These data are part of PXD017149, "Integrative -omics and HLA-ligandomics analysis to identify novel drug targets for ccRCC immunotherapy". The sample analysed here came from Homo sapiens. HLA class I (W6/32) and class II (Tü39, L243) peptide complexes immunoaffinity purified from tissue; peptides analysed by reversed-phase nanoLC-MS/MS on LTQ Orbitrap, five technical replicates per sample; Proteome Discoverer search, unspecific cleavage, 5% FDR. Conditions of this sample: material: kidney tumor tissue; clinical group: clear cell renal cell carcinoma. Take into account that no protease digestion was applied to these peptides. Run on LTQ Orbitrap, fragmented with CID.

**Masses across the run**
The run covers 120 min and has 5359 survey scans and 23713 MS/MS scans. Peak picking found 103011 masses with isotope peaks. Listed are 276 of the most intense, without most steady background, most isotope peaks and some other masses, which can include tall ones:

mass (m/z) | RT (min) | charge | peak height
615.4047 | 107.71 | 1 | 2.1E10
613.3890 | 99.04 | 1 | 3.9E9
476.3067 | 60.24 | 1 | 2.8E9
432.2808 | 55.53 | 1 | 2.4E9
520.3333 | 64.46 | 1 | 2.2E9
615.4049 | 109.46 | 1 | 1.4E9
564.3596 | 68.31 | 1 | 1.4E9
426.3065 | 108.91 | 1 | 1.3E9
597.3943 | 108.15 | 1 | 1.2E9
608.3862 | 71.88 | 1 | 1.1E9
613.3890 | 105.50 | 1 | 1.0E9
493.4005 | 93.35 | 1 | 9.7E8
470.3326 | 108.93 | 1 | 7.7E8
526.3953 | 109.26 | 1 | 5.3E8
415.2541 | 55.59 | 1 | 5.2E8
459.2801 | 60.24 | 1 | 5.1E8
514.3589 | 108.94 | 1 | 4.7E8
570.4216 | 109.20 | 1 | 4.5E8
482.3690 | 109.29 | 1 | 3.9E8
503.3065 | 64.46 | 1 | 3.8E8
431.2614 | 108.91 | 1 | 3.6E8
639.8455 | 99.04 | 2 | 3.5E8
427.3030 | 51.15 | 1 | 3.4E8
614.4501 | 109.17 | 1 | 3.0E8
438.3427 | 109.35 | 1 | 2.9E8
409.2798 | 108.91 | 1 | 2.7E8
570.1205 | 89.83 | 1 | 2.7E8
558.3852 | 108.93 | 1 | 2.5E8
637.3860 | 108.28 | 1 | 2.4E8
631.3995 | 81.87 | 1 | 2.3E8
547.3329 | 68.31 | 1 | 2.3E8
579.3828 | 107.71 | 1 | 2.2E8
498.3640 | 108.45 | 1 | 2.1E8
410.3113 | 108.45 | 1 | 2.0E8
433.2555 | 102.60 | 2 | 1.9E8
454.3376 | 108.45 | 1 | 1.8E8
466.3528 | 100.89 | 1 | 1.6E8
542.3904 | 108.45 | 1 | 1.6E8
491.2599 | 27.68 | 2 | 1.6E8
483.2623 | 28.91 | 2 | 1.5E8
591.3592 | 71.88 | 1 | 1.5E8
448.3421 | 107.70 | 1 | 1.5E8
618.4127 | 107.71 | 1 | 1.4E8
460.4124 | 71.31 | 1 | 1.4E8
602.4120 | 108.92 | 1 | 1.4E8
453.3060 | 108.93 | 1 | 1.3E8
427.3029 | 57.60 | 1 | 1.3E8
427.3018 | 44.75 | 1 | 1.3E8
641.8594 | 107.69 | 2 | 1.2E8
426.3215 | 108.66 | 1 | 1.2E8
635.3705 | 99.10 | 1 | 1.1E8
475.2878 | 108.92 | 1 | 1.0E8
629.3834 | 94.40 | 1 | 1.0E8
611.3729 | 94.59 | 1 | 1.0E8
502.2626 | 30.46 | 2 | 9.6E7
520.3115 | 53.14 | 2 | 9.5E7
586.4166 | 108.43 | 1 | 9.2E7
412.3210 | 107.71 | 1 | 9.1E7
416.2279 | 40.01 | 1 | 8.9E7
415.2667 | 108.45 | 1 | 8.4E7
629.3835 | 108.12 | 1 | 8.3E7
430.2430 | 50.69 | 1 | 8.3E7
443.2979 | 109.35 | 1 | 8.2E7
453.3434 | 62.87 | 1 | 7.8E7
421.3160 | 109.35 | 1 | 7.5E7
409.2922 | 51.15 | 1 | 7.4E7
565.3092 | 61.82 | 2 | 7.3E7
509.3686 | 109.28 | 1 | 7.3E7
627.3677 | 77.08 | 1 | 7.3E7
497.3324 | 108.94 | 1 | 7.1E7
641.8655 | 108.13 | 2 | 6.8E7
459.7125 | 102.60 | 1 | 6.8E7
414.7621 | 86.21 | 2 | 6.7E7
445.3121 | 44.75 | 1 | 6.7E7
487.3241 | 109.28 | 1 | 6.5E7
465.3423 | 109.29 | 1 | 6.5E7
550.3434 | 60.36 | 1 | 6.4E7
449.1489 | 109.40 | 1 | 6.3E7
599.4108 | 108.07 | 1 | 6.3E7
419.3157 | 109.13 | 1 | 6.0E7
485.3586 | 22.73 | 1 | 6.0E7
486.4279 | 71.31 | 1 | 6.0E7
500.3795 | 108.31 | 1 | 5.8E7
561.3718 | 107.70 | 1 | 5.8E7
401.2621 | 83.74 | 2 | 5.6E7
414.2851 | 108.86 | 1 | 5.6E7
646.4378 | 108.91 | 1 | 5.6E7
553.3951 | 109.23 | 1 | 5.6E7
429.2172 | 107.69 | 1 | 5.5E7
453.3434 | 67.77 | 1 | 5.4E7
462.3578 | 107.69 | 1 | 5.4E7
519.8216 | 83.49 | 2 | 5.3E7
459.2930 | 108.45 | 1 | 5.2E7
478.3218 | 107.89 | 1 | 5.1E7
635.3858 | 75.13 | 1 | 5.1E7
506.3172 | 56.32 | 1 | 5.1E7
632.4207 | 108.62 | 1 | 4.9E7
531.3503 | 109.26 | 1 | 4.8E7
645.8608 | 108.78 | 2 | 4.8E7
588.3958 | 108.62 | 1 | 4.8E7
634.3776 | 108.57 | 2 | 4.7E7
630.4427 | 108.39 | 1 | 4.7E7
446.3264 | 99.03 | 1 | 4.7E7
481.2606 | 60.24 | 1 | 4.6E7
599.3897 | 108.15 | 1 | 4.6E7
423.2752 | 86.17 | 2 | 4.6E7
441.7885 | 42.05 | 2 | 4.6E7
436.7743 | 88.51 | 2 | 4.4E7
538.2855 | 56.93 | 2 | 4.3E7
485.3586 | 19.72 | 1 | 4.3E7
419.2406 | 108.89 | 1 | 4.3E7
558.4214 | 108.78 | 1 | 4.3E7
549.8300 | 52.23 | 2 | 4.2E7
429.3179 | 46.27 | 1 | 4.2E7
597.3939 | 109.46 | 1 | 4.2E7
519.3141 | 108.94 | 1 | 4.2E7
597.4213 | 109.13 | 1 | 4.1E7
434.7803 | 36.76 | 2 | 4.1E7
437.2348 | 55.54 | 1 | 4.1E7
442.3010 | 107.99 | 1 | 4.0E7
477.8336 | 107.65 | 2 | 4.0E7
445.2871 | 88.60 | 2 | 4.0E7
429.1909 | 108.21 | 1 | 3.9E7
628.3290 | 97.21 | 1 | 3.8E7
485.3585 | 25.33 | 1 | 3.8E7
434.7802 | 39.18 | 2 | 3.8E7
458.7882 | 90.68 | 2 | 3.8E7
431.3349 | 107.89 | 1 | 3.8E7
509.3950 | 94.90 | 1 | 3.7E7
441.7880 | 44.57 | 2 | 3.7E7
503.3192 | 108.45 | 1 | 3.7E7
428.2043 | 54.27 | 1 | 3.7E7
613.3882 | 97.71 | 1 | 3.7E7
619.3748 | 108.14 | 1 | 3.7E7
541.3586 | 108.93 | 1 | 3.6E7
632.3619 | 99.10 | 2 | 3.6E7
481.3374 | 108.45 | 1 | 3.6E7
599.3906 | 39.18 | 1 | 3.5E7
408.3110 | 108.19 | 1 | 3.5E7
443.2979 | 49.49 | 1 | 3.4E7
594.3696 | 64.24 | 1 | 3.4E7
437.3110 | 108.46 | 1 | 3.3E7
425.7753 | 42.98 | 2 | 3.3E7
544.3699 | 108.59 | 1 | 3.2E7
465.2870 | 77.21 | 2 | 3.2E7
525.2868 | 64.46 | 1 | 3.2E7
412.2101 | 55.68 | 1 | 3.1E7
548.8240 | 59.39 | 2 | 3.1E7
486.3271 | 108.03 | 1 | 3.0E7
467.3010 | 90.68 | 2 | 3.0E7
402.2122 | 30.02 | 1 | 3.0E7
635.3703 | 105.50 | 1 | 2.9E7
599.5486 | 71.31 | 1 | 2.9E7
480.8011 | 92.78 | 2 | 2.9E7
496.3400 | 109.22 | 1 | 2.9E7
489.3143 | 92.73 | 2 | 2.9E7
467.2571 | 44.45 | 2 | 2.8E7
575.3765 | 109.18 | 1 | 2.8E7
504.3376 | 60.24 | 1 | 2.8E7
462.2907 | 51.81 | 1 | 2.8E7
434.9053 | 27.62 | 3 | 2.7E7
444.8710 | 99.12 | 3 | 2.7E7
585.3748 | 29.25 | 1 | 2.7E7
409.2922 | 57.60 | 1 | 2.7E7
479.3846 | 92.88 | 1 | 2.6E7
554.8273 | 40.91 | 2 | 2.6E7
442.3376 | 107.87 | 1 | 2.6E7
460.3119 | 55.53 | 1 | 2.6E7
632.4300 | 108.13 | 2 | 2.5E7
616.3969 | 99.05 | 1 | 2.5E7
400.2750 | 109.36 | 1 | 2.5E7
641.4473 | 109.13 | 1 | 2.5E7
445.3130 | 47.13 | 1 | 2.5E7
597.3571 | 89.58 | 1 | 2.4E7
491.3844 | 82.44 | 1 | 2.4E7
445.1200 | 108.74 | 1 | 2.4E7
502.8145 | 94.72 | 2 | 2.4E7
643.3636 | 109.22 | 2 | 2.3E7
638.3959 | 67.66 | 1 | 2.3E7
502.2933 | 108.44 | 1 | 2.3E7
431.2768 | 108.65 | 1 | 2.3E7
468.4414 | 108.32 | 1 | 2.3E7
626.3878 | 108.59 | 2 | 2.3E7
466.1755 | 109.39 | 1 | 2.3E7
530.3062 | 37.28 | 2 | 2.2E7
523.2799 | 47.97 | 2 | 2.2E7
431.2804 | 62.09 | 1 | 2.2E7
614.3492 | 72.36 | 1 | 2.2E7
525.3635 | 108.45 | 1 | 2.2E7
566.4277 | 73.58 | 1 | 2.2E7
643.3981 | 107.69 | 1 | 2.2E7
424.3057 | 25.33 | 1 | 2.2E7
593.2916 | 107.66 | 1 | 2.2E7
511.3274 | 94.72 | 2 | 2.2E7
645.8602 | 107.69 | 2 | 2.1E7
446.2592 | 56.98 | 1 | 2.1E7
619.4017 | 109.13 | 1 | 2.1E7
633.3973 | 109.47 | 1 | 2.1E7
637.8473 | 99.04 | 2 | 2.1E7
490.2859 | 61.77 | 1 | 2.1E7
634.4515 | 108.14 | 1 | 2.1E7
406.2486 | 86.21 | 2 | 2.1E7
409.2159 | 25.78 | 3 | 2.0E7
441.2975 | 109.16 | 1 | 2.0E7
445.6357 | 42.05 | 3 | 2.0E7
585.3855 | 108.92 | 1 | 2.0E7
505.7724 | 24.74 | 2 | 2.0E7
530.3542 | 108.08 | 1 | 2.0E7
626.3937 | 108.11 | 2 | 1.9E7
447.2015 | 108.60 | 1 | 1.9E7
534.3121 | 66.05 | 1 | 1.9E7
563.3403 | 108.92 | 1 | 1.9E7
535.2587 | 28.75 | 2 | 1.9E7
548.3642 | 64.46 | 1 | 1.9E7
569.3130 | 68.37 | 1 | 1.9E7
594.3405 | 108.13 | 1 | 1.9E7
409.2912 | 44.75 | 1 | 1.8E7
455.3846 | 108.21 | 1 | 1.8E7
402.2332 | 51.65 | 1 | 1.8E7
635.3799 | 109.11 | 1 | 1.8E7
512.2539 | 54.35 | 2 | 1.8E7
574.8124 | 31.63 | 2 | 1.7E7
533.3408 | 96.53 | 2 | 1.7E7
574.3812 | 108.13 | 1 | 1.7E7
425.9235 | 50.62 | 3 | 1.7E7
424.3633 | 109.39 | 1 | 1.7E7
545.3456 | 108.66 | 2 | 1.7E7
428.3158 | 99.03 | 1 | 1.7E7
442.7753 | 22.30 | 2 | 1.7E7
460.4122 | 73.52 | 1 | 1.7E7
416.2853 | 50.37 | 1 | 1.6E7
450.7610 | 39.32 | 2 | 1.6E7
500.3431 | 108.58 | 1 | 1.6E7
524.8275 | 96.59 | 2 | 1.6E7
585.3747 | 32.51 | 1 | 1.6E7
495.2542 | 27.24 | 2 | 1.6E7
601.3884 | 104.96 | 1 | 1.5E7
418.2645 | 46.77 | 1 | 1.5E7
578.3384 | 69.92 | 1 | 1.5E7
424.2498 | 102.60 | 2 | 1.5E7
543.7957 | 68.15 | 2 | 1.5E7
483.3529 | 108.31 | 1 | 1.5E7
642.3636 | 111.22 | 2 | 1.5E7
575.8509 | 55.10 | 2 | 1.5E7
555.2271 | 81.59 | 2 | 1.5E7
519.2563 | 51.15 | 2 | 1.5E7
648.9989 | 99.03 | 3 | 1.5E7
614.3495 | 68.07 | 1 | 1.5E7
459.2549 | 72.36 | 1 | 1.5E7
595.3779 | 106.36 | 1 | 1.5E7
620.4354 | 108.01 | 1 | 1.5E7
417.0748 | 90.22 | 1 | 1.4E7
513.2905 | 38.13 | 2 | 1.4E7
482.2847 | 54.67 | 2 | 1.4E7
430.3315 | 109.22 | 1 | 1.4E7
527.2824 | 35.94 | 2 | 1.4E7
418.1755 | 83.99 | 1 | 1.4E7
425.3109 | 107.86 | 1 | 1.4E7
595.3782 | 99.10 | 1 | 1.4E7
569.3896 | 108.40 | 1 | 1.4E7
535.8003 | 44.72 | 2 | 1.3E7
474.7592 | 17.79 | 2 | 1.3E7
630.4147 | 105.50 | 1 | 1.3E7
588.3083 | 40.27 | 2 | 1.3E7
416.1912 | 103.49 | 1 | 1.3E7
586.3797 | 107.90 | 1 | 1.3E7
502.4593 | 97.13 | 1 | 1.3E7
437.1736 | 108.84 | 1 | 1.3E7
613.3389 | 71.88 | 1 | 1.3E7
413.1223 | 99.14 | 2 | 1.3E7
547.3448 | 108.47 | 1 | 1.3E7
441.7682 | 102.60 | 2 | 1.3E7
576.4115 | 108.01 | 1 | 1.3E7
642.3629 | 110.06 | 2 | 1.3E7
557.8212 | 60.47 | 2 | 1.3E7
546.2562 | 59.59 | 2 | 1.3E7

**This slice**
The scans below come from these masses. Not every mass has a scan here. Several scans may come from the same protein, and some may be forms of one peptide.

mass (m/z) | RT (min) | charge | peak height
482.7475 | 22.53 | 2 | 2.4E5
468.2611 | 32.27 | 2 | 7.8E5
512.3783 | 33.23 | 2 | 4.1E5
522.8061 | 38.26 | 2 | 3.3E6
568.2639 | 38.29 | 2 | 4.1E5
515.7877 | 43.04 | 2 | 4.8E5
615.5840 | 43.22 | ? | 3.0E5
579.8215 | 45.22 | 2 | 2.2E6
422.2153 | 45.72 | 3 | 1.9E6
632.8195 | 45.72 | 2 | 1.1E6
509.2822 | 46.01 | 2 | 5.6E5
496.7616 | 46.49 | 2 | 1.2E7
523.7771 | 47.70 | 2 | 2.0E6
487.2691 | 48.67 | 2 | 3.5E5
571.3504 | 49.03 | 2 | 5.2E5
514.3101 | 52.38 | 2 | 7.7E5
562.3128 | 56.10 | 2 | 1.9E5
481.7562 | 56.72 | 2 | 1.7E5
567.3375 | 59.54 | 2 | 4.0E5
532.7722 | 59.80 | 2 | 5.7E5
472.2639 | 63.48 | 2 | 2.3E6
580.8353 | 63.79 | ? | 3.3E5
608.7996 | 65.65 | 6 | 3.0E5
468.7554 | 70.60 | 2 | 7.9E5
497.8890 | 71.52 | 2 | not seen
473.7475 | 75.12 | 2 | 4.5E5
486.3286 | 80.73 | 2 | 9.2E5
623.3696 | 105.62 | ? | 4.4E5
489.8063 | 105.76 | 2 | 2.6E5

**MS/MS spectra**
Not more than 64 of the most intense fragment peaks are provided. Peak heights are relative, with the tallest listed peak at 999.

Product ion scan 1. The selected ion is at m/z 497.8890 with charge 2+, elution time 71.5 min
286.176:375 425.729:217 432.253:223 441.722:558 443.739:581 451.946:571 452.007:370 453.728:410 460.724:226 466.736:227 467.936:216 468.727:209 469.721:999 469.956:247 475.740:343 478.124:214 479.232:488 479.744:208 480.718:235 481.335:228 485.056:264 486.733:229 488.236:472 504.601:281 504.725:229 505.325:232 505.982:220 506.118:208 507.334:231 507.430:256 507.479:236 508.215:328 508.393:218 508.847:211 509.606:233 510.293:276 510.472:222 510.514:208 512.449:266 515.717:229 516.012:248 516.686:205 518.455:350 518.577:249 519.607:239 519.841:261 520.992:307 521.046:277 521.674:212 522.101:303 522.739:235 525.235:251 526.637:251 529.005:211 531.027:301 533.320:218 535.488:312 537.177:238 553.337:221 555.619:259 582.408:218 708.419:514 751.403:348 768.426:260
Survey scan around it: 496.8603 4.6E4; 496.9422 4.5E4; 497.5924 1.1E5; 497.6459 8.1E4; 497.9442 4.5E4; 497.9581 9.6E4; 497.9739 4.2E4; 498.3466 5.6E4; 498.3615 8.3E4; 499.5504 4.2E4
Annotated peaks: no ion series assigned
Possible identities: none found

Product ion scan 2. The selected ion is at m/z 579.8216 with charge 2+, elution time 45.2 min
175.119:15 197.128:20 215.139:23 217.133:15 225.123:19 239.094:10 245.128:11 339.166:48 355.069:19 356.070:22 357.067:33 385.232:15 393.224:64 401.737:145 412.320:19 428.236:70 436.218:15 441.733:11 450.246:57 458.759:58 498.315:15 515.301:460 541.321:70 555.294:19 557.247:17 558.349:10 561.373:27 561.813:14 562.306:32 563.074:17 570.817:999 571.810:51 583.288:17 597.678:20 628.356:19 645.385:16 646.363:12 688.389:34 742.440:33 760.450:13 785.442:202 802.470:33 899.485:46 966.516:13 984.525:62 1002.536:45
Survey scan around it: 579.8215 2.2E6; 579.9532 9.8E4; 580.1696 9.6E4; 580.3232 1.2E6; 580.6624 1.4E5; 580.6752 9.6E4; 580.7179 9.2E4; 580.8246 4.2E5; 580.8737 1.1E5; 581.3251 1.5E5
Annotated peaks: 175.119 is y1, 215.139 is a2, 217.133 is int(PF-CO), 225.123 is b2-H2O, 245.128 is int(PF), 339.166 is b3-H2O, 393.224 is y6-NH3(2+), 401.737 is y6(2+), 428.236 is y3-NH3, 436.218 is b4-H2O, 450.246 is y7-NH3(2+), 458.759 is y7(2+), 515.301 is y8(2+), 541.321 is y4-NH3, 558.349 is y4, 570.817 is precursor-H2O(2+), 583.288 is b5-H2O, 628.356 is int(PFINR), 688.389 is y5-NH3, 785.442 is y6-NH3, 802.470 is y6, 899.485 is y7-NH3, 966.516 is b8-H2O, 984.525 is b8
Possible identities:
1. ELNPFINRR 99%

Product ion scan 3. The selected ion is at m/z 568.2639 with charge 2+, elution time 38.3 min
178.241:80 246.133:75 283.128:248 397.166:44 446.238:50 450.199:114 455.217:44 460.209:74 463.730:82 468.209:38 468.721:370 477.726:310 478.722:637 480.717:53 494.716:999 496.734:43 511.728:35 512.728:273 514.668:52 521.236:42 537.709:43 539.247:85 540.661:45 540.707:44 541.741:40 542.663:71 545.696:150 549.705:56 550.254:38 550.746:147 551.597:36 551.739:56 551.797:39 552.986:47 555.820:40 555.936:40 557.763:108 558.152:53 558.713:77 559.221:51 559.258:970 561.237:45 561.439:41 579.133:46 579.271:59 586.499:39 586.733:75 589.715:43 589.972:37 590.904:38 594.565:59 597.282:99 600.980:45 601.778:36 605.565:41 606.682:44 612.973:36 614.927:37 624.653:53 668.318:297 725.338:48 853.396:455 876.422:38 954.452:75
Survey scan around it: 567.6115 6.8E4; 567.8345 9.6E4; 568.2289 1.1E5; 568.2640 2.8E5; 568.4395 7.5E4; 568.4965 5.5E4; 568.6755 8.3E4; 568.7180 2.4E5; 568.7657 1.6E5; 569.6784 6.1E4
Annotated peaks: 283.128 is y2, 397.166 is b3, 450.199 is y4-H2O, 468.209 is y4, 468.721 is b9-H2O(2+), 477.726 is b9(2+), 521.236 is y5-H2O, 539.247 is y5, 559.258 is precursor-H2O(2+), 579.271 is b5-H2O, 597.282 is b5, 668.318 is b6, 725.338 is b7, 853.396 is b8, 876.422 is y8, 954.452 is b9
Possible identities:
1. MQHSLAGQTY 99%

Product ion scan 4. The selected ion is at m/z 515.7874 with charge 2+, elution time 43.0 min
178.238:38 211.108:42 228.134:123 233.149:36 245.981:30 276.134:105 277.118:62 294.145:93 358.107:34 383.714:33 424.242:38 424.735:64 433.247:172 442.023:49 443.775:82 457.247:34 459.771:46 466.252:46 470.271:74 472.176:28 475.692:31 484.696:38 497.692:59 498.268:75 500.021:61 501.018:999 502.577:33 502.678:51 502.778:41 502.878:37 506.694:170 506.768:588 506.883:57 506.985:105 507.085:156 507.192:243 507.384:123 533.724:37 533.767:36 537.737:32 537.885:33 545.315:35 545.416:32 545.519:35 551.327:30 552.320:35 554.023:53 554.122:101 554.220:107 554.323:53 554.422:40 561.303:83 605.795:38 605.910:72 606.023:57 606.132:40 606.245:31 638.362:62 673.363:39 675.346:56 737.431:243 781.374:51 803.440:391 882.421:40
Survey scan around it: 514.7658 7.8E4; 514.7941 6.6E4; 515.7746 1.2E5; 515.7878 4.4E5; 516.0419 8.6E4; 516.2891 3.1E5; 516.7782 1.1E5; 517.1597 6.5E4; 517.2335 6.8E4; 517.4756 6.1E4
Annotated peaks: 211.108 is b2-NH3, 228.134 is b2, 276.134 is y2-H2O, 277.118 is y2-NH3, 294.145 is y2, 424.242 is b8-H2O(2+), 424.735 is b8-NH3(2+), 433.247 is b8(2+), 466.252 is y8(2+), 470.271 is b4, 561.303 is y5, 638.362 is b6, 675.346 is y6, 737.431 is b7, 803.440 is y7
Possible identities:
1. VQKNPAVQF 99%

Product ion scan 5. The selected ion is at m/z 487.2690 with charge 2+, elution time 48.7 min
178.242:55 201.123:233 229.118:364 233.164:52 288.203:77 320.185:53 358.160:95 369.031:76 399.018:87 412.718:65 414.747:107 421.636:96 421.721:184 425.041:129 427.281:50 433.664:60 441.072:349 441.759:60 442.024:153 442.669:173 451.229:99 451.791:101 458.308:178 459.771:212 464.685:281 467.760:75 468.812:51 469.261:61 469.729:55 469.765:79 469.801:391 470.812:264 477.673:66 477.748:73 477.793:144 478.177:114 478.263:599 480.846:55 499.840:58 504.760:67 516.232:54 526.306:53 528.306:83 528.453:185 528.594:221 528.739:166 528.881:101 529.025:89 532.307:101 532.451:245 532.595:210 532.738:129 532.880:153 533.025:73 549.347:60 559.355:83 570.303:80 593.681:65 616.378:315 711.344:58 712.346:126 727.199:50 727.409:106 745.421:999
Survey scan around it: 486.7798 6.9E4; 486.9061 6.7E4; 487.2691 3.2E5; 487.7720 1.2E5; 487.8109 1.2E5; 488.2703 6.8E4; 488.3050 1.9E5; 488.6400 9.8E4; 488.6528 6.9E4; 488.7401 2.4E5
Annotated peaks: 201.123 is a2, 229.118 is b2, 288.203 is y2, 358.160 is b3, 412.718 is b8-H2O(2+), 421.721 is b8(2+), 458.308 is y4, 478.263 is precursor-H2O(2+), 516.232 is b5, 559.355 is y5, 616.378 is y6, 727.409 is y7-H2O, 745.421 is y7
Possible identities:
1. VEEGTGLRL 99%

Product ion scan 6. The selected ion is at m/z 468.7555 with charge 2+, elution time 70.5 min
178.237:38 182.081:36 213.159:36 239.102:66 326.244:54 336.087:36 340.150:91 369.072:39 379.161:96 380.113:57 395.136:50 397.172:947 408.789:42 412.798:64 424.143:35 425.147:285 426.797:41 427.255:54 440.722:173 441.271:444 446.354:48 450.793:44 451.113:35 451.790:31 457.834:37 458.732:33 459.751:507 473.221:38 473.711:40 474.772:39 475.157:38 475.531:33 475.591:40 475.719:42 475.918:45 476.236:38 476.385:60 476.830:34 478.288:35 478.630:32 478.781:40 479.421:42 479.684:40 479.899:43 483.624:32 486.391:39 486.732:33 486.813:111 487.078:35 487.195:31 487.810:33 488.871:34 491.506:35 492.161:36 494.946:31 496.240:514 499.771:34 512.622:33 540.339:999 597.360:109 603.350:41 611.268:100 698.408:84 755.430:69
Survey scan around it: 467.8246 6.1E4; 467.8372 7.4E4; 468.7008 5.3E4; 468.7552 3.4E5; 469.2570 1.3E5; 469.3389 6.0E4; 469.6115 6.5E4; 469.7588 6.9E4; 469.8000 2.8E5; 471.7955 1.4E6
Annotated peaks: 182.081 is y1, 213.159 is b2, 239.102 is y2, 326.244 is b3, 340.150 is y3, 379.161 is y4-H2O, 397.172 is y4, 441.271 is b4, 459.751 is precursor-H2O(2+), 496.240 is y5, 540.339 is b5, 597.360 is b6, 611.268 is y6, 698.408 is b7, 755.430 is b8
Possible identities:
1. VLIDVGTGY 99%

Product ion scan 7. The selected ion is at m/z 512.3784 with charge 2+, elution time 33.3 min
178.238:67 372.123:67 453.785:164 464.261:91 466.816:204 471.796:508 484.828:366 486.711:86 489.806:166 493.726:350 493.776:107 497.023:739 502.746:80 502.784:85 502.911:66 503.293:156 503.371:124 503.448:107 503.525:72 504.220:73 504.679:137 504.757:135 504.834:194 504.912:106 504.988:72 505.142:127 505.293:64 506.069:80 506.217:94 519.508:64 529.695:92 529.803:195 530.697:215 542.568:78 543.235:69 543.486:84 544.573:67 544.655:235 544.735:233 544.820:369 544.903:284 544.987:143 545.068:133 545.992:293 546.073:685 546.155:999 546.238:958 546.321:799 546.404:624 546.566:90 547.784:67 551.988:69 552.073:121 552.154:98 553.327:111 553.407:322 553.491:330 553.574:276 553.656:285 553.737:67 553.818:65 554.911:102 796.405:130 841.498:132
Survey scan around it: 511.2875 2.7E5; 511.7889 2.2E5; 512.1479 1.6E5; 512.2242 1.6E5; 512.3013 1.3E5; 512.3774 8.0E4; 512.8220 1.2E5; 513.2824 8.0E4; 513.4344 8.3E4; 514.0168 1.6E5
Annotated peaks: no ion series assigned
Possible identities: no peptide assigned

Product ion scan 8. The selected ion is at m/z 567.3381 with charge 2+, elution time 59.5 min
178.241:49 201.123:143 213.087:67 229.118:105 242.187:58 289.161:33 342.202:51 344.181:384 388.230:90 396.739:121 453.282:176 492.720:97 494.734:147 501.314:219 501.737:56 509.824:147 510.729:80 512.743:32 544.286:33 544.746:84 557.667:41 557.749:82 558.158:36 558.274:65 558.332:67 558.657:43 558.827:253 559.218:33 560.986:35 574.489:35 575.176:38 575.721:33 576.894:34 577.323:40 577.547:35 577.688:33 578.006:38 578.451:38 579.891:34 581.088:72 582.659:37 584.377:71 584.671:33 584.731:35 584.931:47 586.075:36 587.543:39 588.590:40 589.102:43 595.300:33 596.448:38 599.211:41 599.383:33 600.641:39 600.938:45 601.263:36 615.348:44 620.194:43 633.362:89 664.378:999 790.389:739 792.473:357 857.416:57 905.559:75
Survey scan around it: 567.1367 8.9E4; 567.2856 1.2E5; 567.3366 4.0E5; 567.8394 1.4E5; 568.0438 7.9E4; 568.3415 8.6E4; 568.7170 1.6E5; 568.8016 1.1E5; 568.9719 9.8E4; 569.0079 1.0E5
Annotated peaks: 201.123 is a2, 229.118 is b2, 242.187 is int(IK), 289.161 is y2, 342.202 is b3, 388.230 is y3, 396.739 is y6(2+), 453.282 is y7(2+), 501.314 is y4, 509.824 is y8(2+), 558.332 is precursor-H2O(2+), 558.827 is precursor-NH3(2+), 615.348 is b5-H2O, 633.362 is b5, 664.378 is y5, 792.473 is y6, 905.559 is y7
Possible identities:
1. DIIKYIVNR 99%

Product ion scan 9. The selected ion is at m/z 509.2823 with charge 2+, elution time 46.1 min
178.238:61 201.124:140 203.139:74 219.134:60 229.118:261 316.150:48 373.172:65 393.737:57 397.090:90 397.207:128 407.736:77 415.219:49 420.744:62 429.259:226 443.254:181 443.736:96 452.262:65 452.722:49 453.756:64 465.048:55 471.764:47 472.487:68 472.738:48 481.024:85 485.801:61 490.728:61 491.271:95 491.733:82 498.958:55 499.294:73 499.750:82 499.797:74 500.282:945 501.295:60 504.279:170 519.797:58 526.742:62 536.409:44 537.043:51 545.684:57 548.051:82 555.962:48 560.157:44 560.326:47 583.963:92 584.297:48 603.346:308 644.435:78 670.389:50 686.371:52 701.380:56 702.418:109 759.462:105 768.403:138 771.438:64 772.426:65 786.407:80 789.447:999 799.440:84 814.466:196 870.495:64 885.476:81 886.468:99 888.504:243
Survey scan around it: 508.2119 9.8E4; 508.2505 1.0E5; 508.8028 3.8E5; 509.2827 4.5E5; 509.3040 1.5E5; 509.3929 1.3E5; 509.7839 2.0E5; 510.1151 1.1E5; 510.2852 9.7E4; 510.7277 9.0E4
Annotated peaks: 201.124 is a2, 219.134 is y2, 229.118 is b2, 316.150 is b3, 397.207 is b4-H2O, 415.219 is b4, 443.736 is b8(2+), 500.282 is precursor-H2O(2+), 504.279 is y4, 603.346 is y5, 670.389 is b6, 702.418 is y6, 771.438 is y7-H2O, 772.426 is y7-NH3, 789.447 is y7, 799.440 is b7, 886.468 is b8
Possible identities:
1. VESVVRESL 99%

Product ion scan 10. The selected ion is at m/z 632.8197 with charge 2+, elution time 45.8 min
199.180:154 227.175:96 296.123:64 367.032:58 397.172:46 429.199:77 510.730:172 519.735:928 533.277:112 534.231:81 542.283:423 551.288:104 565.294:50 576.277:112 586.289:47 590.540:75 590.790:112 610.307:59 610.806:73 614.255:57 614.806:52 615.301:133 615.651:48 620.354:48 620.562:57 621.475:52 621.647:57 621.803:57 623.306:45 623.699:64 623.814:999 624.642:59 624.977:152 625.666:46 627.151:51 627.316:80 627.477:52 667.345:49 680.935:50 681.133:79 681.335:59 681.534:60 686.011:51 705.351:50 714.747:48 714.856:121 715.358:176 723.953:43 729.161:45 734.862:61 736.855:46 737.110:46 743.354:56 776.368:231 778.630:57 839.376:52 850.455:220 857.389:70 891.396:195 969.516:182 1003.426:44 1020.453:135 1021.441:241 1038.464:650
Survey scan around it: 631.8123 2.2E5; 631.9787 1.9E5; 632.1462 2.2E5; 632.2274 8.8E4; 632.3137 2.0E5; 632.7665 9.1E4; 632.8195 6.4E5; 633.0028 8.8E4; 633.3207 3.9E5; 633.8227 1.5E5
Annotated peaks: 199.180 is a2, 227.175 is b2, 296.123 is y2, 397.172 is y3, 510.730 is y8-H2O(2+), 519.735 is y8(2+), 533.277 is b9-H2O(2+), 534.231 is y4, 542.283 is b9(2+), 576.277 is y9(2+), 586.289 is b5-NH3, 623.814 is precursor-H2O(2+), 776.368 is y6, 850.455 is b7-H2O, 891.396 is y7, 969.516 is b8, 1020.453 is y8-H2O, 1021.441 is y8-NH3, 1038.464 is y8
Possible identities:
1. LIFDNKHTNY 99%

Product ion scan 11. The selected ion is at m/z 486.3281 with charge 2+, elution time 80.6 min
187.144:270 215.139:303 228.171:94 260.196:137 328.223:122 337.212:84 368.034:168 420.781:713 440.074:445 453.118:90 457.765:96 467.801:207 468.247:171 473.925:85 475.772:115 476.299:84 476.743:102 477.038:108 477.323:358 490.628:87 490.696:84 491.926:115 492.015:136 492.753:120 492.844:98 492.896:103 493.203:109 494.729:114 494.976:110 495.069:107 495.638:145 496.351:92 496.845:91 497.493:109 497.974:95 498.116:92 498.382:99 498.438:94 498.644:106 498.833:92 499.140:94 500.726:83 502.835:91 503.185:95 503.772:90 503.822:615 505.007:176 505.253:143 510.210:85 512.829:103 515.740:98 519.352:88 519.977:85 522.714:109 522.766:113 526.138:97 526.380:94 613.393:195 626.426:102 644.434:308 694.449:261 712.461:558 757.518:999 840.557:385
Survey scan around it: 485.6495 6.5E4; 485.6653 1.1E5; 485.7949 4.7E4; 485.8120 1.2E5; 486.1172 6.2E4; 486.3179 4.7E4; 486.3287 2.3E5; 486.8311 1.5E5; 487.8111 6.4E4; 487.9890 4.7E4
Annotated peaks: 187.144 is a2, 215.139 is b2, 228.171 is int(VK), 260.196 is y2, 328.223 is b3, 420.781 is b8(2+), 477.323 is precursor-H2O(2+), 613.393 is b6, 626.426 is y6-H2O, 644.434 is y6, 694.449 is b7-H2O, 712.461 is b7, 757.518 is y7, 840.557 is b8
Possible identities:
1. TLLTAIVKL 99%

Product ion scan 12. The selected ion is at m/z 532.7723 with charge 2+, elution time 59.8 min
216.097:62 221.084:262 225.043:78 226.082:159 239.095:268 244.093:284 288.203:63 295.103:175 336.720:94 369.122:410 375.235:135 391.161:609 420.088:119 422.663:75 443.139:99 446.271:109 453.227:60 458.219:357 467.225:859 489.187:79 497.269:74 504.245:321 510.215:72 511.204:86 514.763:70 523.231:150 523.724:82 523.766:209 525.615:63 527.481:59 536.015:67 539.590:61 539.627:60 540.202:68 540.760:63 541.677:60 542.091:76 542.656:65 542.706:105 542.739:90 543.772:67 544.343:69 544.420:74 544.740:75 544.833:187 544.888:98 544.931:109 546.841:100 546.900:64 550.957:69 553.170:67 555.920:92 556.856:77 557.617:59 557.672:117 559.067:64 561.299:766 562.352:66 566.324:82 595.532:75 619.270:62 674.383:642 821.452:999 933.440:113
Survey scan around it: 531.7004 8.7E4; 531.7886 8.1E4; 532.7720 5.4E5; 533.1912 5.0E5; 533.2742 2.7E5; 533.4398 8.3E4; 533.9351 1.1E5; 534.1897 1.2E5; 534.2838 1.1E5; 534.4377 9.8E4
Annotated peaks: 216.097 is a2, 226.082 is b2-H2O, 244.093 is b2, 288.203 is y2, 375.235 is y3, 391.161 is b3, 446.271 is y4, 458.219 is b8-H2O(2+), 467.225 is b8(2+), 504.245 is b4, 523.766 is precursor-H2O(2+), 561.299 is y5, 619.270 is b5, 674.383 is y6, 821.452 is y7, 933.440 is b8
Possible identities:
1. NEFIDASRL 99%

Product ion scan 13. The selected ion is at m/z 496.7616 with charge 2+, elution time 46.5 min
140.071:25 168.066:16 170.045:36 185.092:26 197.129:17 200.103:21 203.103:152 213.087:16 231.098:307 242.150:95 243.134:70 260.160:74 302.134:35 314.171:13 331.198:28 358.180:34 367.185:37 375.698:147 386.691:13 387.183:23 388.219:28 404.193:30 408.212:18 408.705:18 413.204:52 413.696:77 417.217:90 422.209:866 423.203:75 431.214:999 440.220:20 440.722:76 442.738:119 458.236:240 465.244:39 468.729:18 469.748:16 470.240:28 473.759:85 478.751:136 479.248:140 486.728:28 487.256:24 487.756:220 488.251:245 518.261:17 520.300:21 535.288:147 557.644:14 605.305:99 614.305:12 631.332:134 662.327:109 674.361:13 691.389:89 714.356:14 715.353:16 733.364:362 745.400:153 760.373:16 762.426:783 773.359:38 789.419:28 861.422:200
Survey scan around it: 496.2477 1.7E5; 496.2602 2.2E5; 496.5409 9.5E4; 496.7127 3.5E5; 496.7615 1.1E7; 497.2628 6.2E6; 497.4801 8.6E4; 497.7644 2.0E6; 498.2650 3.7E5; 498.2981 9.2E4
Annotated peaks: 200.103 is int(AQ), 203.103 is a2, 213.087 is b2-H2O, 231.098 is b2, 242.150 is y2-H2O, 243.134 is y2-NH3, 260.160 is y2, 302.134 is b3, 314.171 is y3-NH3, 331.198 is y3, 358.180 is b7-H2O(2+), 367.185 is b7(2+), 388.219 is y4, 404.193 is int(FGAQ), 422.209 is b8-H2O(2+), 431.214 is b8(2+), 458.236 is b4, 487.756 is precursor-H2O(2+), 488.251 is precursor-NH3(2+), 518.261 is y5-NH3, 535.288 is y5, 605.305 is b5, 662.327 is b6, 674.361 is y6-NH3, 691.389 is y6, 715.353 is b7-H2O, 733.364 is b7, 745.400 is y7-NH3, 762.426 is y7, 861.422 is b8
Possible identities:
1. TEARFGAQL 99%

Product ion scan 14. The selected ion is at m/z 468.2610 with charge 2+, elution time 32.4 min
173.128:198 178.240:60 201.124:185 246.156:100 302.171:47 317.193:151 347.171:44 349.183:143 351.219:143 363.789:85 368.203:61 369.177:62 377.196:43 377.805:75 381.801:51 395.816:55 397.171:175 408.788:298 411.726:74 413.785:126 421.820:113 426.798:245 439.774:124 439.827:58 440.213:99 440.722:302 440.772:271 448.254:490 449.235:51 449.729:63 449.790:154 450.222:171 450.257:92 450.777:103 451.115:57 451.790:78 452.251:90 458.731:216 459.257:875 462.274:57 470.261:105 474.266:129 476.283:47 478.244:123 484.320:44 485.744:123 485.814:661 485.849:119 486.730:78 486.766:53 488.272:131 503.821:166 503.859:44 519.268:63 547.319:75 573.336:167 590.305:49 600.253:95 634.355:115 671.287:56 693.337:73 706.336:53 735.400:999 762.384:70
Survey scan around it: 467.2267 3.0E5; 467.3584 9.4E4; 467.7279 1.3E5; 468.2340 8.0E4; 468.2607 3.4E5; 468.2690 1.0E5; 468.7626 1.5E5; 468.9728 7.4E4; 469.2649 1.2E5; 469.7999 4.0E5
Annotated peaks: 173.128 is a2, 201.124 is b2, 302.171 is b3, 349.183 is y3, 368.203 is y7(2+), 448.254 is y4, 459.257 is precursor-H2O(2+), 470.261 is b5-H2O, 488.272 is b5, 547.319 is y5, 634.355 is y6, 735.400 is y7
Possible identities:
1. TVTSVVSSR 99%

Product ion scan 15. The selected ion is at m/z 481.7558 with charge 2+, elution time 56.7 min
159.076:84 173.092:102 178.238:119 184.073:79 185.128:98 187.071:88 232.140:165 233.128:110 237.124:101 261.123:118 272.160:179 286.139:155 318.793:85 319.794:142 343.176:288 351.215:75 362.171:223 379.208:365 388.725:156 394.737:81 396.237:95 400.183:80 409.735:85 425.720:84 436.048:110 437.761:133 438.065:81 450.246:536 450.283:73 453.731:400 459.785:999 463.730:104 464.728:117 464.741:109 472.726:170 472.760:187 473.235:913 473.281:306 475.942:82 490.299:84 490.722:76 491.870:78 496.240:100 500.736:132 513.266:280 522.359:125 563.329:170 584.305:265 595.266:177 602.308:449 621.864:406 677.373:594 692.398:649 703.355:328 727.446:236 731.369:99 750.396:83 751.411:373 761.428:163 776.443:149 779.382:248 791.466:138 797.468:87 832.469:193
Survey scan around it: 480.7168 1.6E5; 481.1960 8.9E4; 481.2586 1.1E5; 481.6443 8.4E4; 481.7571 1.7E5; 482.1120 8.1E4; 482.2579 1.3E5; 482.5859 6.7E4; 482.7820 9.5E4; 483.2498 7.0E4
Annotated peaks: 159.076 is a2, 187.071 is b2, 232.140 is y2, 286.139 is b3, 379.208 is y3, 388.725 is y7(2+), 400.183 is b4, 450.246 is y4, 496.240 is b5-NH3, 513.266 is b5, 563.329 is y5, 584.305 is b6, 677.373 is y6, 731.369 is b7, 776.443 is y7
Possible identities:
1. DAVNLAFGR 99%

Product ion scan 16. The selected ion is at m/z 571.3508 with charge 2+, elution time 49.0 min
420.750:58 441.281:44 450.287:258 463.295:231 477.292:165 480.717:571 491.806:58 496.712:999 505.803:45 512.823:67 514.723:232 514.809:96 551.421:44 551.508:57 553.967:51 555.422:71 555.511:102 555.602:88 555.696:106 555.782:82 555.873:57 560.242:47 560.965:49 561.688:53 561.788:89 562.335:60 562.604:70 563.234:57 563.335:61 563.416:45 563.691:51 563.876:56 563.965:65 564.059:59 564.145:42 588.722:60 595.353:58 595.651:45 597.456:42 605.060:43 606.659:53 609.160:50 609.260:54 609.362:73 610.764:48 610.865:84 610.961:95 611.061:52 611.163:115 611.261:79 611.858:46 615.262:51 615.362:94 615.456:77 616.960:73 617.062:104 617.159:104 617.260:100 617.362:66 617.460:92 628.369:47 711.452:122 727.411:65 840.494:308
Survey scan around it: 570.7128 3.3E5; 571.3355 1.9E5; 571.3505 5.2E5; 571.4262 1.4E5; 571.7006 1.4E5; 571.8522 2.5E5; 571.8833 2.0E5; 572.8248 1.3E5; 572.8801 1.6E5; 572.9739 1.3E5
Annotated peaks: 420.750 is b7(2+), 441.281 is y8-H2O(2+), 450.287 is y8(2+), 477.292 is b8(2+), 505.803 is b9(2+), 514.809 is y9(2+), 727.411 is b6, 840.494 is b7
Possible identities:
1. IEERKAIIGL 99%

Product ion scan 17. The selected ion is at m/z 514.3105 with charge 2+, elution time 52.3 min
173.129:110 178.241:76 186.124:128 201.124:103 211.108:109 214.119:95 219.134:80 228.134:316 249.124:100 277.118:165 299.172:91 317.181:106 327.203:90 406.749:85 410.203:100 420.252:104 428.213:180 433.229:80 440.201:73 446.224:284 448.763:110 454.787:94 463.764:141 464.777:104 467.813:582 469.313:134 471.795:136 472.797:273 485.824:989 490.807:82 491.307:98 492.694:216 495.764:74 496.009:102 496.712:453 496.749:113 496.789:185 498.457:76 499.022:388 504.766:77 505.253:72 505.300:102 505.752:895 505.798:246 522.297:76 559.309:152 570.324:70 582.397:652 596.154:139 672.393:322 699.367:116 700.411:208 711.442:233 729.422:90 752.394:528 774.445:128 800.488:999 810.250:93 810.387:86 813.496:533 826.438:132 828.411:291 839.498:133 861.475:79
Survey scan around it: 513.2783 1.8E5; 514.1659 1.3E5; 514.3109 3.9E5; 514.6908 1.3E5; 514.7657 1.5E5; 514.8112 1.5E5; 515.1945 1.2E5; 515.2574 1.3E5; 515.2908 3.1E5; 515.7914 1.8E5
Annotated peaks: 211.108 is b2-NH3, 228.134 is b2, 299.172 is y3-H2O, 317.181 is y3, 420.252 is b7(2+), 428.213 is y4-H2O, 446.224 is y4, 448.763 is b8(2+), 464.777 is y8(2+), 469.313 is b4, 505.798 is precursor-NH3(2+), 559.309 is y5, 582.397 is b5, 672.393 is y6, 711.442 is b6, 800.488 is y7, 839.498 is b7
Possible identities:
1. VQKLLEQGL 99%

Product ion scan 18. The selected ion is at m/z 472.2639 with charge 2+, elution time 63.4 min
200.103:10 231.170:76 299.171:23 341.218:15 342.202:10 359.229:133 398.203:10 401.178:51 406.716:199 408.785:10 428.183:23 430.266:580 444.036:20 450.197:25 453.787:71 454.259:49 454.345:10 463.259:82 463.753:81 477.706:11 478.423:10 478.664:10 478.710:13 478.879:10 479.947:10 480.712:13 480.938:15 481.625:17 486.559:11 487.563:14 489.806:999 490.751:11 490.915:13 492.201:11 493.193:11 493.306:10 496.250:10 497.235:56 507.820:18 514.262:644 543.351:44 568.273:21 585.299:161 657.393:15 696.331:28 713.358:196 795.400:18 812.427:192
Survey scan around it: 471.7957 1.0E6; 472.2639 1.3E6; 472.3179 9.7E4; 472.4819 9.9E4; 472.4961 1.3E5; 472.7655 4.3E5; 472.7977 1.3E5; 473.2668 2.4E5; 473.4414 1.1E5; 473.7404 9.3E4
Annotated peaks: 200.103 is int(QA), 231.170 is y2, 299.171 is int(ANI), 341.218 is y3-H2O, 342.202 is y3-NH3, 359.229 is y3, 401.178 is b4, 430.266 is y4, 463.259 is precursor-H2O(2+), 463.753 is precursor-NH3(2+), 496.250 is b5-H2O, 497.235 is b5-NH3, 514.262 is b5, 543.351 is y5, 568.273 is b6-NH3, 585.299 is b6, 657.393 is y6, 696.331 is b7-NH3, 713.358 is b7, 795.400 is b8-NH3, 812.427 is b8
Possible identities:
1. SQANIAQVL 99%

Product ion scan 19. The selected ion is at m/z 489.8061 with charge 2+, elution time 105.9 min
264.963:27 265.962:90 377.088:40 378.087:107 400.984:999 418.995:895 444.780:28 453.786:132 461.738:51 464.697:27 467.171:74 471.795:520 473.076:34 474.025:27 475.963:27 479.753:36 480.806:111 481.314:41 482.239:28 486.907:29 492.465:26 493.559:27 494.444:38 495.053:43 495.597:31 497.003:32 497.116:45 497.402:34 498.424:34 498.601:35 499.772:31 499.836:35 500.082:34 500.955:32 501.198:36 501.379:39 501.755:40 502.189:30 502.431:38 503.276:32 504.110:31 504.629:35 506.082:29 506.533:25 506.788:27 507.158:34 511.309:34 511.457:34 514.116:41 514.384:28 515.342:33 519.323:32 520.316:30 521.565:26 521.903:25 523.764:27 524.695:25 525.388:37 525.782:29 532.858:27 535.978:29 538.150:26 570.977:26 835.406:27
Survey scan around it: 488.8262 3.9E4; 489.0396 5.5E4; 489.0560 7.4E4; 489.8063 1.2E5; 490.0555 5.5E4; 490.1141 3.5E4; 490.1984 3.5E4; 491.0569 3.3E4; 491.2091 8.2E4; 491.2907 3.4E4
Annotated peaks: no ion series assigned
Possible identities: no reliable match

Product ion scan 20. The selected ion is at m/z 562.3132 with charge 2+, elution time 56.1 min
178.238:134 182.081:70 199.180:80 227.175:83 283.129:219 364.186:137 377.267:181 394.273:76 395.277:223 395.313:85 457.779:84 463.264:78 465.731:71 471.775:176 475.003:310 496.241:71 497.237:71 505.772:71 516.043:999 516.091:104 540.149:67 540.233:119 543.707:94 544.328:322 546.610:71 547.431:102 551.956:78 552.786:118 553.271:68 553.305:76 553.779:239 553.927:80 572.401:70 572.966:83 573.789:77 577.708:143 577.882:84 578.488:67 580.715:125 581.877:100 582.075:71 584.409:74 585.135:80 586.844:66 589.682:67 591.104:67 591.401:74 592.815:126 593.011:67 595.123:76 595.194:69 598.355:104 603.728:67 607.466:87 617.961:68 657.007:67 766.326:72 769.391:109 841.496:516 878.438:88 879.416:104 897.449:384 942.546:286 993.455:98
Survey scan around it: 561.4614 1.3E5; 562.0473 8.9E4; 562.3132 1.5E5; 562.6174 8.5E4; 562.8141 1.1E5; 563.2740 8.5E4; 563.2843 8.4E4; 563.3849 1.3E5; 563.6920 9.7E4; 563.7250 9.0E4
Annotated peaks: 182.081 is y1, 199.180 is a2, 227.175 is b2, 283.129 is y2, 463.264 is b8-NH3(2+), 471.775 is b8(2+), 505.772 is y8(2+), 553.305 is precursor-H2O(2+), 769.391 is y6, 841.496 is b7, 897.449 is y7, 942.546 is b8
Possible identities:
1. ILQKMNITY 99%

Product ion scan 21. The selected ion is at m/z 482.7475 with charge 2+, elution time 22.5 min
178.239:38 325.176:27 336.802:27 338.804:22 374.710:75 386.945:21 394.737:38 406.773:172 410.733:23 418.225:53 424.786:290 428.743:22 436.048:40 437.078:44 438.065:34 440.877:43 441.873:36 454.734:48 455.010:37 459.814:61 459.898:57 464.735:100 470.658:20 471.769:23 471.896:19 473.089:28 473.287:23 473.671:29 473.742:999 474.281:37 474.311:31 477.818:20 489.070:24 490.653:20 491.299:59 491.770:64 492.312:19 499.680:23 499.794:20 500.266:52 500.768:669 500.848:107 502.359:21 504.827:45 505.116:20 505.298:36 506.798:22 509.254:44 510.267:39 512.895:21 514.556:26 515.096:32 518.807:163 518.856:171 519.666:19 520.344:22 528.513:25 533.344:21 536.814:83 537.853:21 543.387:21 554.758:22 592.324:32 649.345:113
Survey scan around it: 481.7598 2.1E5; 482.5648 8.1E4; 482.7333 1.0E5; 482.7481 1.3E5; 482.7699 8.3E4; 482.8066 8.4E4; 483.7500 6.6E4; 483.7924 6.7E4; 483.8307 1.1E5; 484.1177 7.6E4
Annotated peaks: 325.176 is y6(2+), 374.710 is y7(2+), 418.225 is y8(2+), 473.742 is precursor-H2O(2+), 592.324 is y5, 649.345 is y6
Possible identities:
1. ESVGSMAKR 98%

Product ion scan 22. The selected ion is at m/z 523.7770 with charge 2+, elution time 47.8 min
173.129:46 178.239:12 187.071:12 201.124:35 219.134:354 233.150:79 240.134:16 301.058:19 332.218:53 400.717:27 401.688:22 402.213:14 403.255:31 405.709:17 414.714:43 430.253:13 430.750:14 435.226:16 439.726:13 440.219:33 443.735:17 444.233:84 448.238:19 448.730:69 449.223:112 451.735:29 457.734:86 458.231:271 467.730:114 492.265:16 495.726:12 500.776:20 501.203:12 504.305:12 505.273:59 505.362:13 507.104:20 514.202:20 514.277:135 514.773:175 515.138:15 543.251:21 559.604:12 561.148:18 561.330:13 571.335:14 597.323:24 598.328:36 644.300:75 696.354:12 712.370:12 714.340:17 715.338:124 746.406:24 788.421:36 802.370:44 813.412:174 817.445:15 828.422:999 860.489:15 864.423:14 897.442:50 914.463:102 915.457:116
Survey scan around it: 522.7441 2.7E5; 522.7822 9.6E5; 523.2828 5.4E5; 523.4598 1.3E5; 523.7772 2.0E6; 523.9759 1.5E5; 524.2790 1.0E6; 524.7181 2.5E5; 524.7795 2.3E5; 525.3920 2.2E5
Annotated peaks: 187.071 is b2, 201.124 is y2-H2O, 219.134 is y2, 332.218 is y3, 403.255 is y4, 405.709 is b8-H2O(2+), 414.714 is b8(2+), 430.750 is y8(2+), 449.223 is b9-H2O(2+), 458.231 is b9(2+), 504.305 is y5, 514.773 is precursor-H2O(2+), 543.251 is b5, 644.300 is b6, 715.338 is b7, 828.422 is b8, 860.489 is y8, 897.442 is b9-H2O, 915.457 is b9
Possible identities:
1. GEERATAISL 99%
Probably co-isolated: GEIDGNKVTL/2 at m/z 523.28, with 233.150 is y2, 714.340 is b7, 746.406 is y7, 813.412 is b8, 914.463 is b9

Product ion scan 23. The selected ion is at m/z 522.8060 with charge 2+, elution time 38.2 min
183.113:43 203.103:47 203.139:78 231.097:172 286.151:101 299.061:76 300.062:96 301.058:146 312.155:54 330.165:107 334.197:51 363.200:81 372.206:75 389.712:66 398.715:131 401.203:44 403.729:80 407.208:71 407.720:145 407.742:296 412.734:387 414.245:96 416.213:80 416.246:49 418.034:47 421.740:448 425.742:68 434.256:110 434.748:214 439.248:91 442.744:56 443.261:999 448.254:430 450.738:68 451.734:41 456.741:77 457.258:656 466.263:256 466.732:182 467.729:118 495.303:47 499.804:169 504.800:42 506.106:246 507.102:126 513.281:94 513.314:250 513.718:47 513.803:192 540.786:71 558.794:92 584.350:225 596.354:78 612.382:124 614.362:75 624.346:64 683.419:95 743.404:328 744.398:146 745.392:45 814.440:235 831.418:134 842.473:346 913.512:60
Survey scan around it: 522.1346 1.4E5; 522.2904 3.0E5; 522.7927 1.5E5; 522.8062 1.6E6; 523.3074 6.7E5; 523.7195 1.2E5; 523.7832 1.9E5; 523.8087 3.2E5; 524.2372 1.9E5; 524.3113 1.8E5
Annotated peaks: 203.139 is y2, 286.151 is b2, 312.155 is int(VTE-H2O), 330.165 is int(VTE), 363.200 is b6-H2O(2+), 372.206 is b6(2+), 401.203 is int(TEVA), 412.734 is b7-H2O(2+), 414.245 is b3, 421.740 is b7(2+), 448.254 is b8-H2O(2+), 457.258 is b8(2+), 495.303 is b4-H2O, 513.314 is b4, 513.803 is precursor-H2O(2+), 596.354 is b5-H2O, 614.362 is b5, 743.404 is b6, 842.473 is b7, 913.512 is b8
Possible identities:
1. REKVTEVAL 99%

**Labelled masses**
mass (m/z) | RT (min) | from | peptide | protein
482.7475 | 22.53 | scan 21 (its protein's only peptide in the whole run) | ESVGSMAKR | ALDOC (rests on one peptide)
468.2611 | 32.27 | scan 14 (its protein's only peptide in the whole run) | TVTSVVSSR | ITGA11 (rests on one peptide)
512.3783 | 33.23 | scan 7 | unlabelled | -
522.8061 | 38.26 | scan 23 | REKVTEVAL | AKAP12
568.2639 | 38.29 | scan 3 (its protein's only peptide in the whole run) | MQHSLAGQTY | WASHC1 (or a close relative) (rests on one peptide)
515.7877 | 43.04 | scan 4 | VQKNPAVQF | LTN1
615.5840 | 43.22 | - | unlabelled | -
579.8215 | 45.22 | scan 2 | ELNPFINRR | MGP
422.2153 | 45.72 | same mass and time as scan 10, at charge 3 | LIFDNKHTNY | ACTN1 (or a close relative)
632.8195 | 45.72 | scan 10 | LIFDNKHTNY | ACTN1 (or a close relative)
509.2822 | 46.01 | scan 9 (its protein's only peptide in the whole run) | VESVVRESL | SYNM (rests on one peptide)
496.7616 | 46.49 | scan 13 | TEARFGAQL | KRT19 (or a close relative)
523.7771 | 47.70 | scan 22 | GEERATAISL | SUPT5H
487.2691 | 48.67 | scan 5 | VEEGTGLRL | PLEC
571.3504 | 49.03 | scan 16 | IEERKAIIGL | NCKAP1
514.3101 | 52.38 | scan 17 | VQKLLEQGL | FASN
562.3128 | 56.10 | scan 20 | ILQKMNITY | LTN1
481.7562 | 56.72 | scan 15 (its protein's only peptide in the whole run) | DAVNLAFGR | TEKT4 (rests on one peptide)
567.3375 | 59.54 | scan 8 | DIIKYIVNR | STK39
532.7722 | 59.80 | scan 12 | NEFIDASRL | CTNNA1 (or a close relative)
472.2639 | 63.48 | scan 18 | SQANIAQVL | AP2B1 (or a close relative)
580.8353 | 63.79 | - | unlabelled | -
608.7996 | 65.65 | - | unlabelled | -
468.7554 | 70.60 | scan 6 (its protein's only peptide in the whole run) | VLIDVGTGY | PFDN5 (rests on one peptide)
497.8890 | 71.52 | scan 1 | unlabelled | -
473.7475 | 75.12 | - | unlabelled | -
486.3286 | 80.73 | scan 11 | TLLTAIVKL | AP2B1
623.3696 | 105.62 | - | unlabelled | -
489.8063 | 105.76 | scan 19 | unlabelled | -

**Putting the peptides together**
- Scans 4 and 20: 2 peptides of E3 ubiquitin-protein ligase listerin (LTN1, O94822). These scans cover residues 653-661 and 1053-1061 of its 1766 residues.
- Scans 11 and 18: 2 peptides of AP-2 complex subunit beta (AP2B1, P63010). These scans cover residues 347-355 and 483-491 of its 937 residues. 1 of the peptides could also come from a close relative.